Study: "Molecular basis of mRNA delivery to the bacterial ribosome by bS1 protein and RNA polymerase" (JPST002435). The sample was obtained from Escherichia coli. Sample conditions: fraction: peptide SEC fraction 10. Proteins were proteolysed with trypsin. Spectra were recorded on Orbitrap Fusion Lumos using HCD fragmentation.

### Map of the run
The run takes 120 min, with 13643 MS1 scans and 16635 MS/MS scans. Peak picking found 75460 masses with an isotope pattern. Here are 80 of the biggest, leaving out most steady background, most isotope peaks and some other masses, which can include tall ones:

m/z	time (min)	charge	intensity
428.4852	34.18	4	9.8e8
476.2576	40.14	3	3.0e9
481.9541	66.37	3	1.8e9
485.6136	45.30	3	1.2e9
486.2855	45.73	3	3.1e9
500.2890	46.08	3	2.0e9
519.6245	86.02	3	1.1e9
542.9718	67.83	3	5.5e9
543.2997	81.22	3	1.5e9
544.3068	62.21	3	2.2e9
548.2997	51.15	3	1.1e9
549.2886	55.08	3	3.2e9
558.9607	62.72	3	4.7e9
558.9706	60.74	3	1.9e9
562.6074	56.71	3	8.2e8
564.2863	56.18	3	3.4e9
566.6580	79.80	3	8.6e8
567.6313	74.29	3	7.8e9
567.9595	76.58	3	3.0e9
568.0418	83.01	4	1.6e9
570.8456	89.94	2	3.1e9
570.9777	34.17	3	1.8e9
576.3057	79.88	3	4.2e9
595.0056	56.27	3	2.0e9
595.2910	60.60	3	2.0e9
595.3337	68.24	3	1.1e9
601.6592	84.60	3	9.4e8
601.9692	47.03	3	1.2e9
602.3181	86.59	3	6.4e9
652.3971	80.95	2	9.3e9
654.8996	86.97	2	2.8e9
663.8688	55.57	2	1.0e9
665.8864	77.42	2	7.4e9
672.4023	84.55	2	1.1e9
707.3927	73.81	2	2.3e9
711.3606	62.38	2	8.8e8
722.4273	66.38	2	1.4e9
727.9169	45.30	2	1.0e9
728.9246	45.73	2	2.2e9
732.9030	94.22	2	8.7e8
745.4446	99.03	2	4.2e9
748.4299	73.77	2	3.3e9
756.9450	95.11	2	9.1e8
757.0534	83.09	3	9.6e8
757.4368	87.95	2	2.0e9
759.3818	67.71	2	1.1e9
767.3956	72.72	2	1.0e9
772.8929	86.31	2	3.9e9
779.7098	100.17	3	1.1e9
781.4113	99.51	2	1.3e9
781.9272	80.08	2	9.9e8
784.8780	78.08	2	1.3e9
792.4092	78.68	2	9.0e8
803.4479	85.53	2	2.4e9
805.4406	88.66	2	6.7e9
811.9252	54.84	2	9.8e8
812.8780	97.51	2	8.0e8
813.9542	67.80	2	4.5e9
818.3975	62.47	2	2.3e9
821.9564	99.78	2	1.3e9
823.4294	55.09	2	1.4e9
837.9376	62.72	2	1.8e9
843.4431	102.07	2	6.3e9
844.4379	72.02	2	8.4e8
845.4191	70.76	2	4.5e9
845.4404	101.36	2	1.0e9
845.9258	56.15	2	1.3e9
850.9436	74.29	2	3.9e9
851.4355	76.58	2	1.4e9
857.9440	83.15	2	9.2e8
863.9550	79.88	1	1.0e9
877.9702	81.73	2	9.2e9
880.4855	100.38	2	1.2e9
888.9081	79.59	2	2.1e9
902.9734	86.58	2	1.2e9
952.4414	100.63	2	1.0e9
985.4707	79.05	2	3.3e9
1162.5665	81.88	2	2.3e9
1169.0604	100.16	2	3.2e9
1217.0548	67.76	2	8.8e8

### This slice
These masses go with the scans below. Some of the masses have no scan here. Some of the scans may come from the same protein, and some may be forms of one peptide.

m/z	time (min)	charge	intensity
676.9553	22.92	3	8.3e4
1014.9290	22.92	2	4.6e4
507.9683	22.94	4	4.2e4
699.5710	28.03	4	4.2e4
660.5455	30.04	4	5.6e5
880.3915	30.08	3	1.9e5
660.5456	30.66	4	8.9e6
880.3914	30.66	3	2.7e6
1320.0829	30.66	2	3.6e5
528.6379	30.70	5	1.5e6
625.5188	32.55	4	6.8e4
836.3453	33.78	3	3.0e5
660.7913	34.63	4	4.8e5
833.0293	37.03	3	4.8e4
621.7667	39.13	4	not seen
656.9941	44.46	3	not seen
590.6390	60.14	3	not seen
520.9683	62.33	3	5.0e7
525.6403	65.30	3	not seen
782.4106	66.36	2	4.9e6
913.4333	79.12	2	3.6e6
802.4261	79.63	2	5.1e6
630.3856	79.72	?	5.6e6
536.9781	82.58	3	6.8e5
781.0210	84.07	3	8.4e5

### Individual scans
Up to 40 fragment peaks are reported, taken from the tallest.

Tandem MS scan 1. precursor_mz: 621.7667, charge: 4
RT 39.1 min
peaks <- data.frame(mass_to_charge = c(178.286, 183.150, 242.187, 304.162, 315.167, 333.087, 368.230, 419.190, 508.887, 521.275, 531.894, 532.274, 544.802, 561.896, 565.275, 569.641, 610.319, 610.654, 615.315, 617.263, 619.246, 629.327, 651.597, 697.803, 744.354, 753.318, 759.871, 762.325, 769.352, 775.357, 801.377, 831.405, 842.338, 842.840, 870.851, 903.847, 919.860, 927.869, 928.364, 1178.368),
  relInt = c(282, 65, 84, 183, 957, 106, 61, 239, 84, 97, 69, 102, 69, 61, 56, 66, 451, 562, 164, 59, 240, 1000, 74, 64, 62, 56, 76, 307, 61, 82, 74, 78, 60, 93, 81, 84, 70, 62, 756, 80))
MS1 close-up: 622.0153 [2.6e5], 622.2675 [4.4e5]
Rank 1: LN(+0.98)HQAISATHC(+57.02)C(+57.02)EC(+57.02)GDPIDER
Assignment confidence: likely
Other candidates: LNHQ(+0.98)AISATHC(+57.02)C(+57.02)EC(+57.02)GDPIDER [long shot]
Too few site-determining ions to place the modification firmly.
From: Conjugal transfer protein TraR (AU473_22640, A0AAN1ALQ8)
Fragment assignments for the leading candidate: 629.327 [y5]; 315.167 [y5++]; 928.364 [b16++]; 762.325 [b13++]; 619.246 [b16+++]; 419.190 [y3]; 304.162 [y2]; 333.087 [internal C(+57.02)GD]; 532.274 [y4]; 842.840 [b14++ M+1]; 903.847 [y15++]; 870.851 [b15++]; 651.597 [b17+++]; 801.377 [y7]; 697.803 [b12++]; 744.354 [y6]; 561.896 [b14+++]; 842.338 [b14++]; 617.263 [parent-H2O++++]; 565.275 [b5]; 753.318 [b13-H2O++]

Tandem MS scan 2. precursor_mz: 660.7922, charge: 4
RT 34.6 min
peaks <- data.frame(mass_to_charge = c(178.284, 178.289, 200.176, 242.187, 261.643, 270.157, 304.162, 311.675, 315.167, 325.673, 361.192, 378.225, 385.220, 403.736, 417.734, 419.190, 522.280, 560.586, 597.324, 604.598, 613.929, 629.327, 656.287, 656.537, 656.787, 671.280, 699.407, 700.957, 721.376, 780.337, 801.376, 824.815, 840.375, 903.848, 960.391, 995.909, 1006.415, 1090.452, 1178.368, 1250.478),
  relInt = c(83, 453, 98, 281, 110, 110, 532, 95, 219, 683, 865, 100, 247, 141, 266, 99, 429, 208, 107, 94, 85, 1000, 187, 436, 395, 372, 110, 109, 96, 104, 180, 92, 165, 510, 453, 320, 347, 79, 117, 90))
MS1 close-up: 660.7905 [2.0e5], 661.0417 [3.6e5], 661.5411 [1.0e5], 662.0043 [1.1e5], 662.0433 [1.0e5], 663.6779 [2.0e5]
Rank 1: RLN(+0.98)HQAISATHC(+57.02)C(+57.02)EC(+57.02)GDPIDER
Assignment confidence: near certain
From: Conjugal transfer protein TraR (AU473_22640, A0AAN1ALQ8)
Fragment assignments: 629.327 [y5]; 361.192 [b6++]; 325.673 [b5++]; 304.162 [y2]; 903.848 [y15++]; 960.391 [y16++]; 656.537 [parent-NH3++++]; 522.280 [b4]; 656.787 [parent-NH3++++ M+1]; 671.280 [b17+++]; 1006.415 [b17++]; 995.909 [y17++]; 417.734 [b7++]; 385.220 [b3]; 315.167 [y5++]; 560.586 [b14+++]; 656.287 [parent-H2O++++]; 801.376 [y7]; 840.375 [b14++]; 261.643 [b4++]; 419.190 [y3]; 721.376 [b6]; 824.815 [y13++]; 1250.478 [y10]; 613.929 [b15+++]; 1090.452 [y9]

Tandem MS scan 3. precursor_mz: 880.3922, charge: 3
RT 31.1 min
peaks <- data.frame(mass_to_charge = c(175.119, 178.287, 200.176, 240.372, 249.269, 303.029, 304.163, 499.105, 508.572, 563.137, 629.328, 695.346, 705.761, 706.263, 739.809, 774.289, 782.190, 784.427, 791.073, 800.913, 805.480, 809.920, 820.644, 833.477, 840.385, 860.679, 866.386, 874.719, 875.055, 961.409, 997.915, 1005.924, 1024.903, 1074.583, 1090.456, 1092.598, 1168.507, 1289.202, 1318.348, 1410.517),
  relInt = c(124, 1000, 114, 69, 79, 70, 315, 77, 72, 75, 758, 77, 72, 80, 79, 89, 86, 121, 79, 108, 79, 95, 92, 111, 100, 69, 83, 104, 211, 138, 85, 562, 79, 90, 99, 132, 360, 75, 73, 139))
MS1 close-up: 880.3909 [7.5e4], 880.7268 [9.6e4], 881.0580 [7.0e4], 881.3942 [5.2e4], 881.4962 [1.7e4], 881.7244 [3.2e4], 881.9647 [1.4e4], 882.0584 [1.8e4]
Compared with scan 2, this peptide measures about 0.98 Da lighter. Shared peaks include scan 2's y2, y5 and y9. Moved by the same mass, divided by the ion's charge: scan 2's b17++ to 1005.924.
Rank 1: RLNHQAISATHC(+57.02)C(+57.02)EC(+57.02)GDPIDER
Assignment confidence: very likely
From: Conjugal transfer protein TraR (AU473_22640, A0AAN1ALQ8)
Fragment assignments: 629.328 [y5]; 1005.924 [b17++]; 1168.507 [b20++]; 304.163 [y2]; 875.055 [parent-NH3+++ M+1]; 1410.517 [y11]; 961.409 [y8]; 1092.598 [b10]; 175.119 [y1]; 833.477 [b7]; 874.719 [parent-NH3+++]; 1090.456 [y9]; 1074.583 [b10-H2O]; 774.289 [y12++]; 706.263 [y11++ M+1]; 805.480 [a7]; 695.346 [b12++]; 705.761 [y11++]

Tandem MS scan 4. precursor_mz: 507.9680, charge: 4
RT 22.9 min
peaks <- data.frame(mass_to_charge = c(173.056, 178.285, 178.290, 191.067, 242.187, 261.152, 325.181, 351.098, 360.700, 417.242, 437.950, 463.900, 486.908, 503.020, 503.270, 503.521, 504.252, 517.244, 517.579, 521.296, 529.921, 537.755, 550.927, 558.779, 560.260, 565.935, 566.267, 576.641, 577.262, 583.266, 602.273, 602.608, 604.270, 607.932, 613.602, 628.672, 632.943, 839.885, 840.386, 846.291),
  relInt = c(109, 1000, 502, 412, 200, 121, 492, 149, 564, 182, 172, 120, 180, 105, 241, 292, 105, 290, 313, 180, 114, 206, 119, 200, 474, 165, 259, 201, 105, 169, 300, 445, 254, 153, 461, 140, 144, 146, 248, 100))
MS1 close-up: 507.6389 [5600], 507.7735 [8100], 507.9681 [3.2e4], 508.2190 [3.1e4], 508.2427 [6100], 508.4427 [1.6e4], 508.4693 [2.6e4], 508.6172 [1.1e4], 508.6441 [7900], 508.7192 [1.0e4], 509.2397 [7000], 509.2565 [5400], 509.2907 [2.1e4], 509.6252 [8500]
Rank 1: RLNHQAISATHC(+57.02)C(+57.02)EC(+57.02)GD
Assignment confidence: near certain
From: Conjugal transfer protein TraR (AU473_22640, A0AAN1ALQ8)
Fragment assignments: 360.700 [b6++]; 325.181 [b5++]; 560.260 [b14+++]; 613.602 [b15+++]; 191.067 [y2]; 517.579 [b13+++ M+1]; 517.244 [b13+++]; 840.386 [b14++ M+1]; 417.242 [b7++]; 521.296 [b4]; 351.098 [y3]; 839.885 [b14++]; 261.152 [b4++]; 463.900 [b12+++]; 173.056 [y2-H2O]

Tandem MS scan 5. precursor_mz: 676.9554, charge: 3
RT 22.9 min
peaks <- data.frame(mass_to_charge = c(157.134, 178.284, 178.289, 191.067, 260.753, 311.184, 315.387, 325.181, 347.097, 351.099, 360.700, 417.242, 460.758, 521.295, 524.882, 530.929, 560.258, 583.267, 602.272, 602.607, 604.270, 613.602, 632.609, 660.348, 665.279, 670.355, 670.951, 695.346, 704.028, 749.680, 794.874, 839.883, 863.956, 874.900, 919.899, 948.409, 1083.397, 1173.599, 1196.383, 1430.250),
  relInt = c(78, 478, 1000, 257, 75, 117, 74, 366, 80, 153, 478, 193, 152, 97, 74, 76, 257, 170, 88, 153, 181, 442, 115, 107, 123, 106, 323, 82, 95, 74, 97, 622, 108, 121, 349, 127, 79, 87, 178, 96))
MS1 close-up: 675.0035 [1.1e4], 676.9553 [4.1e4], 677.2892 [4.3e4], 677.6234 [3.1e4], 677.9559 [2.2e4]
The same neutral mass as scan 4, in a different charge state and at about the same time. Shared peaks include scan 4's b4, b5++, b6++, b7++, b14++, y2 and y3.
Rank 1: RLNHQAISATHC(+57.02)C(+57.02)EC(+57.02)GD
Assignment confidence: near certain
From: Conjugal transfer protein TraR (AU473_22640, A0AAN1ALQ8)
Fragment assignments: 839.883 [b14++]; 360.700 [b6++]; 325.181 [b5++]; 919.899 [b15++]; 670.951 [parent-H2O+++]; 191.067 [y2]; 417.242 [b7++]; 1196.383 [y10]; 351.099 [y3]; 460.758 [b8++]; 948.409 [b16++]; 521.295 [b4]; 695.346 [b12++]

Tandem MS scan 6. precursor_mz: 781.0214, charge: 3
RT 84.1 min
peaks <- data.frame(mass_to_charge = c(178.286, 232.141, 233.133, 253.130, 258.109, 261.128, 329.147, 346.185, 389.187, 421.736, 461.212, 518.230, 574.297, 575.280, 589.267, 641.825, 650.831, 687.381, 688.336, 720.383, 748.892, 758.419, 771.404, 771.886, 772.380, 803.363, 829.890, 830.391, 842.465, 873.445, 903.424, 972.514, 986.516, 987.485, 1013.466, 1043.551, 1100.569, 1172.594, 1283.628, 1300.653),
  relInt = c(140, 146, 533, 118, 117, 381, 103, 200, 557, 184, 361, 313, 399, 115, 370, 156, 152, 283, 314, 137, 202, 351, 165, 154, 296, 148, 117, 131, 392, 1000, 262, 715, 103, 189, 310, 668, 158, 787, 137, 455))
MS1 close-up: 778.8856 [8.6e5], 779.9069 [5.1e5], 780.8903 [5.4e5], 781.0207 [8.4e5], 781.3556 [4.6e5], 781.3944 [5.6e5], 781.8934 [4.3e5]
Rank 1: EWGYFSDHENSFPQELLDK
Assignment confidence: toss-up
From: Phosphopentomutase (deoB, P0A6K8), if the peptide is right
Fragment assignments: 1172.594 [y10-H2O]; 972.514 [y8-NH3]; 842.465 [y7]; 1013.466 [y17++]; 903.424 [y15++]; 421.736 [y7++]; 830.391 [y14++ M+1]; 829.890 [y14++]

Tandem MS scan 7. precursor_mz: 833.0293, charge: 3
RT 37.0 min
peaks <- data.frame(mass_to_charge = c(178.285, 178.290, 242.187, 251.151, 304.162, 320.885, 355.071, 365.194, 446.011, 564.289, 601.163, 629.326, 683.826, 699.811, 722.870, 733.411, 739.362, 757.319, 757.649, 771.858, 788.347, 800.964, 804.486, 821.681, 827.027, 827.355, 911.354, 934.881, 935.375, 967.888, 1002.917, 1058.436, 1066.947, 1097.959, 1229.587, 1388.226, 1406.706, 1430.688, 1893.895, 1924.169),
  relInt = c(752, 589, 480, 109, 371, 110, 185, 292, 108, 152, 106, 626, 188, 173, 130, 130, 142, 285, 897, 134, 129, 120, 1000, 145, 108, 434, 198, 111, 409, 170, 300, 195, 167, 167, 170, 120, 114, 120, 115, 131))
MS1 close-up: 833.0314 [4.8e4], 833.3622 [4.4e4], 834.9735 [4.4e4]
Rank 1: LNHQAISATHC(+57.02)C(+57.02)E(+14.02)C(+57.02)GDPIDER
Assignment confidence: long shot
Other candidates: LNHQAISATHC(+57.02)C(+57.02)EC(+57.02)GD(+14.02)PIDER [long shot]
Too few site-determining ions to place the modification firmly.
From: Conjugal transfer protein TraR (AU473_22640, A0AAN1ALQ8), if the peptide is right
Fragment assignments for the leading candidate: 629.326 [y5]; 827.355 [parent-NH3+++]; 304.162 [y2]; 1002.917 [y17++]; 365.194 [b3]; 757.319 [y19+++]; 1058.436 [y18-NH3++]; 1066.947 [y18++]; 564.289 [b5]; 934.881 [b16++]; 827.027 [parent-H2O+++]

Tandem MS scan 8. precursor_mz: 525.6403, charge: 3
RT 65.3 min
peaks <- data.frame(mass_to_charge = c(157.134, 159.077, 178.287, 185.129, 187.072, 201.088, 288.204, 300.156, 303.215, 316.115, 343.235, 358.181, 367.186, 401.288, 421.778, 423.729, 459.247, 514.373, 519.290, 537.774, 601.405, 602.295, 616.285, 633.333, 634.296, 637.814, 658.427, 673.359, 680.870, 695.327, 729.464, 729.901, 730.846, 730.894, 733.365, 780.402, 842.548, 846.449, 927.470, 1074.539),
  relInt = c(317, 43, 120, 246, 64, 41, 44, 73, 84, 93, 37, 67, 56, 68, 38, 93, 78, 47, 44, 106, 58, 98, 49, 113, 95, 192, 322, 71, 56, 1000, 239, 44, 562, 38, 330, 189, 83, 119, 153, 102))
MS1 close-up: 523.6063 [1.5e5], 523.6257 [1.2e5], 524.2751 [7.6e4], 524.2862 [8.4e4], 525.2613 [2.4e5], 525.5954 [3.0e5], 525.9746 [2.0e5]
Rank 1: RFGGESVLAGSIIVR(+14.02)
Assignment confidence: very likely
From: Large ribosomal subunit protein bL27 (rpmA, P0A7M0)
Fragment assignments: 733.365 [b7]; 658.427 [y6]; 729.464 [y7]; 846.449 [b8]; 634.296 [b6]; 423.729 [b8++]; 842.548 [y8]; 459.247 [b9++]; 401.288 [y3]; 358.181 [b7-H2O++]; 601.405 [y5]; 367.186 [b7++]; 616.285 [b6-H2O]; 514.373 [y4]; 288.204 [y2]; 421.778 [y8++]

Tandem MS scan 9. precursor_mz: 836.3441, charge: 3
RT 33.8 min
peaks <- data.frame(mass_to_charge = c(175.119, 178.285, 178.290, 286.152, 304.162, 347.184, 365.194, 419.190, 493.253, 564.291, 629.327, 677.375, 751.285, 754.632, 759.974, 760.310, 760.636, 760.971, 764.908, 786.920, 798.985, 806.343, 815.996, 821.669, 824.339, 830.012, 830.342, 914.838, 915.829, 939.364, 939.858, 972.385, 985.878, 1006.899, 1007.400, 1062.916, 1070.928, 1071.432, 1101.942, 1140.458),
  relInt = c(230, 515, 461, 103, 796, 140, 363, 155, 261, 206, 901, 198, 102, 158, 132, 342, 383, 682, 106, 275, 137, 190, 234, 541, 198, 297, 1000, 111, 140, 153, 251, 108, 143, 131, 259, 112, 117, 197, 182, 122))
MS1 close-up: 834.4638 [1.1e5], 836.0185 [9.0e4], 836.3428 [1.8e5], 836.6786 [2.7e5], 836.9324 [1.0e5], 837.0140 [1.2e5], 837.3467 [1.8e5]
Rank 1: LNHQAISATHC(+57.02)C(+57.02)EC(+57.02)GDPIDER with an aluminium ion in place of three protons (+23.958 Da); the site is not settled
Assignment confidence: toss-up
From: Conjugal transfer protein TraR (AU473_22640, A0AAN1ALQ8), if the peptide is right
Fragment assignments: 830.342 [parent-H2O+++]; 629.327 [y5]; 304.162 [y2]; 760.971 [y19+++ M+1]; 760.636 [y19+++]; 365.194 [b3]; 493.253 [b4]; 939.858 [b16++]; 175.119 [y1]; 564.291 [b5]; 677.375 [b6]; 419.190 [y3]; 347.184 [b3-H2O]; 915.829 [y15++]; 1140.458 [y19++]; 1062.916 [y18-H2O++]; 286.152 [y2-H2O]

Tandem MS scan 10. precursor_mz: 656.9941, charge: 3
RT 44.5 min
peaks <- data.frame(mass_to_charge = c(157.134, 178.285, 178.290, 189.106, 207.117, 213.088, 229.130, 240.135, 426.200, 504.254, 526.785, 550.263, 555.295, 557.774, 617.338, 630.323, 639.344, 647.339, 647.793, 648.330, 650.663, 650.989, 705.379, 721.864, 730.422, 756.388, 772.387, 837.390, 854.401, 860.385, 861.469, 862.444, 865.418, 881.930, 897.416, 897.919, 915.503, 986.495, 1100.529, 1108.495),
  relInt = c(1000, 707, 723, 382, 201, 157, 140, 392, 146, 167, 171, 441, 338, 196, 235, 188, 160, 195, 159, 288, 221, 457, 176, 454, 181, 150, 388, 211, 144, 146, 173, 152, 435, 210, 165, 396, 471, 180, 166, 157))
Rank 1: (-17.03)-QKGETFADGHGQLLNTNR
Assignment confidence: near certain
From: Respiratory nitrate reductase 1 alpha chain (narG, P09152)
Fragment assignments: 915.503 [y8]; 650.989 [parent-H2O+++]; 721.864 [y13++]; 865.418 [y16++]; 897.919 [b17++]; 240.135 [b2]; 772.387 [y14++]; 555.295 [y10++]; 648.330 [y12++]; 617.338 [y5]; 730.422 [y6]; 526.785 [y9++]; 504.254 [y4]; 426.200 [b4]; 860.385 [b8]

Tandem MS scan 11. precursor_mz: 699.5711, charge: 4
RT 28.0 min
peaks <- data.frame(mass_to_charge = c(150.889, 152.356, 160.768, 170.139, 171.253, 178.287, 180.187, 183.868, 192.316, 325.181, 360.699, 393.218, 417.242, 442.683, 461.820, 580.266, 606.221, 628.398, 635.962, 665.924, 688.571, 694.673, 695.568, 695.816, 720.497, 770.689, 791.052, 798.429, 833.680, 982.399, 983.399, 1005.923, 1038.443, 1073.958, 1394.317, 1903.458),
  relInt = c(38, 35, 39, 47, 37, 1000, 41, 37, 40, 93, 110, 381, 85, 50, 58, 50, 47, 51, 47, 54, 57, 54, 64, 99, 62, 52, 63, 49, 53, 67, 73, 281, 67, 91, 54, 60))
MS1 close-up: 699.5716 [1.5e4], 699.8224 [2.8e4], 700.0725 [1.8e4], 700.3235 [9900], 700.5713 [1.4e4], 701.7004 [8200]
Relative to scan 5, the neutral mass is about 766.41 Da heavier. The peaks in common include that scan's b5++, b6++ and b7++.
Rank 1: RLNHQAISATHC(+57.02)C(+57.02)EC(+57.02)GDPIDERR
Assignment confidence: toss-up
From: Conjugal transfer protein TraR (AU473_22640, A0AAN1ALQ8), if the peptide is right
Fragment assignments: 393.218 [y6++]; 1005.923 [b17++]; 360.699 [b6++]; 325.181 [b5++]; 1073.958 [y18++]; 417.242 [b7++]; 1038.443 [y17++]

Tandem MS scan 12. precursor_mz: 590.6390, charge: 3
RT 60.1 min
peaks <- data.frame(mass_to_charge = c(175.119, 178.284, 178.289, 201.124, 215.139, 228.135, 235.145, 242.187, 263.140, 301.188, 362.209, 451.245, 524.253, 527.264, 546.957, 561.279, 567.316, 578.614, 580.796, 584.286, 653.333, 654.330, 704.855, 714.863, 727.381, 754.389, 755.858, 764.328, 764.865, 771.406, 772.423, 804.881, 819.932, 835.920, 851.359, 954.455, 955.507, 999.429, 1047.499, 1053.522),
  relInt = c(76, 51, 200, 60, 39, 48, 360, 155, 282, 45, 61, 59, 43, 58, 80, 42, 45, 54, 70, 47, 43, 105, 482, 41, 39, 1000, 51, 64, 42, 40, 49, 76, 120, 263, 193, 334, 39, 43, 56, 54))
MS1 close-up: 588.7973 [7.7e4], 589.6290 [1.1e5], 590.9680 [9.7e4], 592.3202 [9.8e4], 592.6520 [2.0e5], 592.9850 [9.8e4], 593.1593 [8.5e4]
Rank 1: no peptide assigned

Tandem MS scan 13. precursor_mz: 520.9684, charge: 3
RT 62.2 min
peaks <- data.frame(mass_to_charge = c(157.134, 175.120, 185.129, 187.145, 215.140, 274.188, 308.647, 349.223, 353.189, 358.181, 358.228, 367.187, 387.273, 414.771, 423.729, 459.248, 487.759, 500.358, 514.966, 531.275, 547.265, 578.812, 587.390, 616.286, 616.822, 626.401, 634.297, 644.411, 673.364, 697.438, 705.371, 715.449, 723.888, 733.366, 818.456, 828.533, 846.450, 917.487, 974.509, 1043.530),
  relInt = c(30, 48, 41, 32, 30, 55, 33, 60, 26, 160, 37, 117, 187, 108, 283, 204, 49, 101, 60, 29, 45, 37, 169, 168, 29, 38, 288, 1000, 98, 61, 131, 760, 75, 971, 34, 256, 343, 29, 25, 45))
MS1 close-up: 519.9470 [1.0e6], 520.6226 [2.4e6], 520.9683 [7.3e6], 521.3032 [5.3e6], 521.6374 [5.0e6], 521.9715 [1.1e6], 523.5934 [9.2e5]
Relative to scan 8, the neutral mass is about 14.02 Da lighter. Shared peaks include scan 8's b6, b7, b7++, b8, b8++ and b9++. Shifted by that mass: that scan's y2 to 274.188, y3 to 387.273, y4 to 500.358, y5 to 587.390, y6 to 644.411.
Rank 1: RFGGESVLAGSIIVR
Assignment confidence: near certain
From: Large ribosomal subunit protein bL27 (rpmA, P0A7M0)
Fragment assignments: 644.411 [y6]; 733.366 [b7]; 715.449 [y7]; 846.450 [b8]; 634.297 [b6]; 423.729 [b8++]; 828.533 [y8]; 459.248 [b9++]; 387.273 [y3]; 587.390 [y5]; 616.286 [b6-H2O]; 358.181 [b7-H2O++]; 705.371 [a7]; 367.187 [b7++]; 414.771 [y8++]; 500.358 [y4]; 697.438 [y7-H2O]; 514.966 [parent-H2O+++]; 349.223 [y7-H2O++]; 274.188 [y2]; 487.759 [b10++]; 175.120 [y1]; 547.265 [b5]; 1043.530 [b11-H2O]; 185.129 [internal LA]; 626.401 [y6-H2O]; 578.812 [b12-H2O++]; 358.228 [y7++]; 818.456 [a8]; 308.647 [b6-H2O++]; 157.134 [internal LA-CO]; 917.487 [b9]; 531.275 [b11++]; 974.509 [b10]

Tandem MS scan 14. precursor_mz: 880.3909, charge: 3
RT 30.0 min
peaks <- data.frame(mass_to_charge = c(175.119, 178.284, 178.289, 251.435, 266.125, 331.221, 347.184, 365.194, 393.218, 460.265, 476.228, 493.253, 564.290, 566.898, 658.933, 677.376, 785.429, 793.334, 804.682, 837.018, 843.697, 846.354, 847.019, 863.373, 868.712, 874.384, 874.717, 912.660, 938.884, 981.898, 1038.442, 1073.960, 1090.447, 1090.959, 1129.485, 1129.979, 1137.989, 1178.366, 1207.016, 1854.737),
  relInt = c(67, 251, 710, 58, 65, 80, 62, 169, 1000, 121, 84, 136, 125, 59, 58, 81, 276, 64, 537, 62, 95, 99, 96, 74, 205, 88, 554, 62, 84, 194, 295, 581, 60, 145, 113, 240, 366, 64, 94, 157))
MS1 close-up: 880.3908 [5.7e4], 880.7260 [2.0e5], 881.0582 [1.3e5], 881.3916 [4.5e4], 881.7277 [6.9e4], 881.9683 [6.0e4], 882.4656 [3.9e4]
Rank 1: LNHQAISATHC(+57.02)C(+57.02)EC(+57.02)GDPIDERR
Assignment confidence: very likely
From: Conjugal transfer protein TraR (AU473_22640, A0AAN1ALQ8)
Fragment assignments: 393.218 [y6++]; 1073.960 [y18++]; 874.717 [parent-NH3+++]; 804.682 [y20+++]; 1137.989 [y19++]; 1038.442 [y17++]; 785.429 [y6]; 1129.979 [y19-NH3++ M+1]; 981.898 [y16++]; 365.194 [b3]; 1854.737 [b16]; 493.253 [b4]; 564.290 [b5]; 460.265 [y3]; 1129.485 [y19-NH3++]; 874.384 [parent-H2O+++]; 476.228 [b4-NH3]; 677.376 [b6]; 331.221 [y2]; 175.119 [y1]; 266.125 [internal HQ]; 347.184 [b3-H2O]; 1090.447 [b19++]

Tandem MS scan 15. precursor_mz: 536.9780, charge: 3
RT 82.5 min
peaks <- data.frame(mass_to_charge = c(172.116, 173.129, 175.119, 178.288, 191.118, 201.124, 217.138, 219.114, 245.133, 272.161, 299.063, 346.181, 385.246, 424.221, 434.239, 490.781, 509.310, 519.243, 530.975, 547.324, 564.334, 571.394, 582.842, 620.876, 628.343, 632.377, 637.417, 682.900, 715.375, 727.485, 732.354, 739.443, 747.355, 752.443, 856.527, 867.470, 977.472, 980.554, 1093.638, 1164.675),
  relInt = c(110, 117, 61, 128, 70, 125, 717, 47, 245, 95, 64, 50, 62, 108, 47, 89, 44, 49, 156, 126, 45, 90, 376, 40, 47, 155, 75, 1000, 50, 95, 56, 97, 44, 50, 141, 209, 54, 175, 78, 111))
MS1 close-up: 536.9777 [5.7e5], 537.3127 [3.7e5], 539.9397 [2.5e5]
Rank 1: MITVALIDDHLIVR
Assignment confidence: near certain
From: Transcriptional regulatory protein UhpA (uhpA, P0AGA8)
Fragment assignments: 682.900 [y12++]; 217.138 [a2]; 582.842 [y10++]; 245.133 [b2]; 867.470 [y7]; 980.554 [y8]; 530.975 [parent-H2O+++]; 632.377 [y11++]; 547.324 [y9++]; 201.124 [internal TV]; 173.129 [internal TV-CO]; 1164.675 [y10]; 739.443 [y13++]; 272.161 [internal TVA]; 490.781 [y8++]; 1093.638 [y9]; 637.417 [y5]; 385.246 [internal ITVA]; 175.119 [y1]; 752.443 [y6]; 346.181 [b3]; 434.239 [y7++]

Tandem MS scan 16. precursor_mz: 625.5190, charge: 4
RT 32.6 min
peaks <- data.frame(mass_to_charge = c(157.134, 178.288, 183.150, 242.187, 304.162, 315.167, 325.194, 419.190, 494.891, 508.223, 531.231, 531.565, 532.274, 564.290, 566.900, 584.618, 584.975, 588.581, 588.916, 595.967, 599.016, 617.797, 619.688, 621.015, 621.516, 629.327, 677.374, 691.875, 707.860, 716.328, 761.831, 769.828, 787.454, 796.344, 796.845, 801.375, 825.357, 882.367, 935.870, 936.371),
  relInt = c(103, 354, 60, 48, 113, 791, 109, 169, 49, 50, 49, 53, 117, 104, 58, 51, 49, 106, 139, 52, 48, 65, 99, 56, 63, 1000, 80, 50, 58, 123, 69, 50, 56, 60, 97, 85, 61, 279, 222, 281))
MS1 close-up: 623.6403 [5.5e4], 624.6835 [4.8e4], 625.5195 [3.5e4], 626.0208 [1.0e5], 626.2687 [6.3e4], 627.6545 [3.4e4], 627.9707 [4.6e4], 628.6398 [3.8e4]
Rank 1: LNHQAISATH(+15.99)C(+57.02)C(+57.02)EC(+57.02)GDPIDER
Assignment confidence: long shot
From: Conjugal transfer protein TraR (AU473_22640, A0AAN1ALQ8), if the peptide is right
Fragment assignments: 629.327 [y5]; 315.167 [y5++]; 936.371 [b16++ M+1]; 935.870 [b16++]; 419.190 [y3]; 532.274 [y4]; 304.162 [y2]; 564.290 [b5]; 801.375 [y7]; 677.374 [b6]; 566.900 [b14+++]; 621.015 [parent-H2O++++]; 769.828 [b13++]

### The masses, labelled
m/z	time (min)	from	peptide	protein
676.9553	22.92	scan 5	RLNHQAISATHC(+57.02)C(+57.02)EC(+57.02)GD	Conjugal transfer protein TraR (A0AAN1ALQ8)
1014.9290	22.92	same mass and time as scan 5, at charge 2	RLNHQAISATHC(+57.02)C(+57.02)EC(+57.02)GD	Conjugal transfer protein TraR (A0AAN1ALQ8)
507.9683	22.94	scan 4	RLNHQAISATHC(+57.02)C(+57.02)EC(+57.02)GD	Conjugal transfer protein TraR (A0AAN1ALQ8)
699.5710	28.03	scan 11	RLNHQAISATHC(+57.02)C(+57.02)EC(+57.02)GDPIDERR (uncertain)	Conjugal transfer protein TraR (A0AAN1ALQ8), if the peptide is right
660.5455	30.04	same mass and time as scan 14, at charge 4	LNHQAISATHC(+57.02)C(+57.02)EC(+57.02)GDPIDERR	Conjugal transfer protein TraR (A0AAN1ALQ8)
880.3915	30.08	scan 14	LNHQAISATHC(+57.02)C(+57.02)EC(+57.02)GDPIDERR	Conjugal transfer protein TraR (A0AAN1ALQ8)
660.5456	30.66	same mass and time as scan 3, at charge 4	RLNHQAISATHC(+57.02)C(+57.02)EC(+57.02)GDPIDER	Conjugal transfer protein TraR (A0AAN1ALQ8)
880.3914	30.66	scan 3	RLNHQAISATHC(+57.02)C(+57.02)EC(+57.02)GDPIDER	Conjugal transfer protein TraR (A0AAN1ALQ8)
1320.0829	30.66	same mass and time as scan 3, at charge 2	RLNHQAISATHC(+57.02)C(+57.02)EC(+57.02)GDPIDER	Conjugal transfer protein TraR (A0AAN1ALQ8)
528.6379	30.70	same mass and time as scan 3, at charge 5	RLNHQAISATHC(+57.02)C(+57.02)EC(+57.02)GDPIDER	Conjugal transfer protein TraR (A0AAN1ALQ8)
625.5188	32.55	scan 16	LNHQAISATH(+15.99)C(+57.02)C(+57.02)EC(+57.02)GDPIDER (only a guess)	Conjugal transfer protein TraR (A0AAN1ALQ8), if the peptide is right
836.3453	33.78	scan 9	LNHQAISATHC(+57.02)C(+57.02)EC(+57.02)GDPIDER, carrying an aluminium ion in place of three protons (+23.958 Da) at an undetermined site (only a guess)	Conjugal transfer protein TraR (A0AAN1ALQ8), if the peptide is right
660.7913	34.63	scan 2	RLN(+0.98)HQAISATHC(+57.02)C(+57.02)EC(+57.02)GDPIDER	Conjugal transfer protein TraR (A0AAN1ALQ8)
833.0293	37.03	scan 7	LNHQAISATHC(+57.02)C(+57.02)E(+14.02)C(+57.02)GDPIDER (only a guess)	Conjugal transfer protein TraR (A0AAN1ALQ8), if the peptide is right
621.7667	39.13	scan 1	LN(+0.98)HQAISATHC(+57.02)C(+57.02)EC(+57.02)GDPIDER (site uncertain)	Conjugal transfer protein TraR (A0AAN1ALQ8)
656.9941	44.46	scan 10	(-17.03)-QKGETFADGHGQLLNTNR	narG
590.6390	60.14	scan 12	unknown	-
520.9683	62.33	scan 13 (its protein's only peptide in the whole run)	RFGGESVLAGSIIVR	rpmA (rests on one peptide)
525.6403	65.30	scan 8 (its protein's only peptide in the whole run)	RFGGESVLAGSIIVR(+14.02)	rpmA (rests on one peptide)
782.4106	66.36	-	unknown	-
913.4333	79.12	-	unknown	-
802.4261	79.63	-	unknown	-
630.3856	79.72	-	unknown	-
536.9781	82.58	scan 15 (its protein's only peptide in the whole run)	MITVALIDDHLIVR	uhpA (rests on one peptide)
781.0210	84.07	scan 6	EWGYFSDHENSFPQELLDK (uncertain)	deoB, if the peptide is right

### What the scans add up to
- Scans 1, 2, 3, 4, 5 and 14: 4 peptides of Conjugal transfer protein TraR (AU473_22640, A0AAN1ALQ8). These scans cover residues 24-46 of its 73 residues. Scans 7, 9, 11 and 16 may belong here too.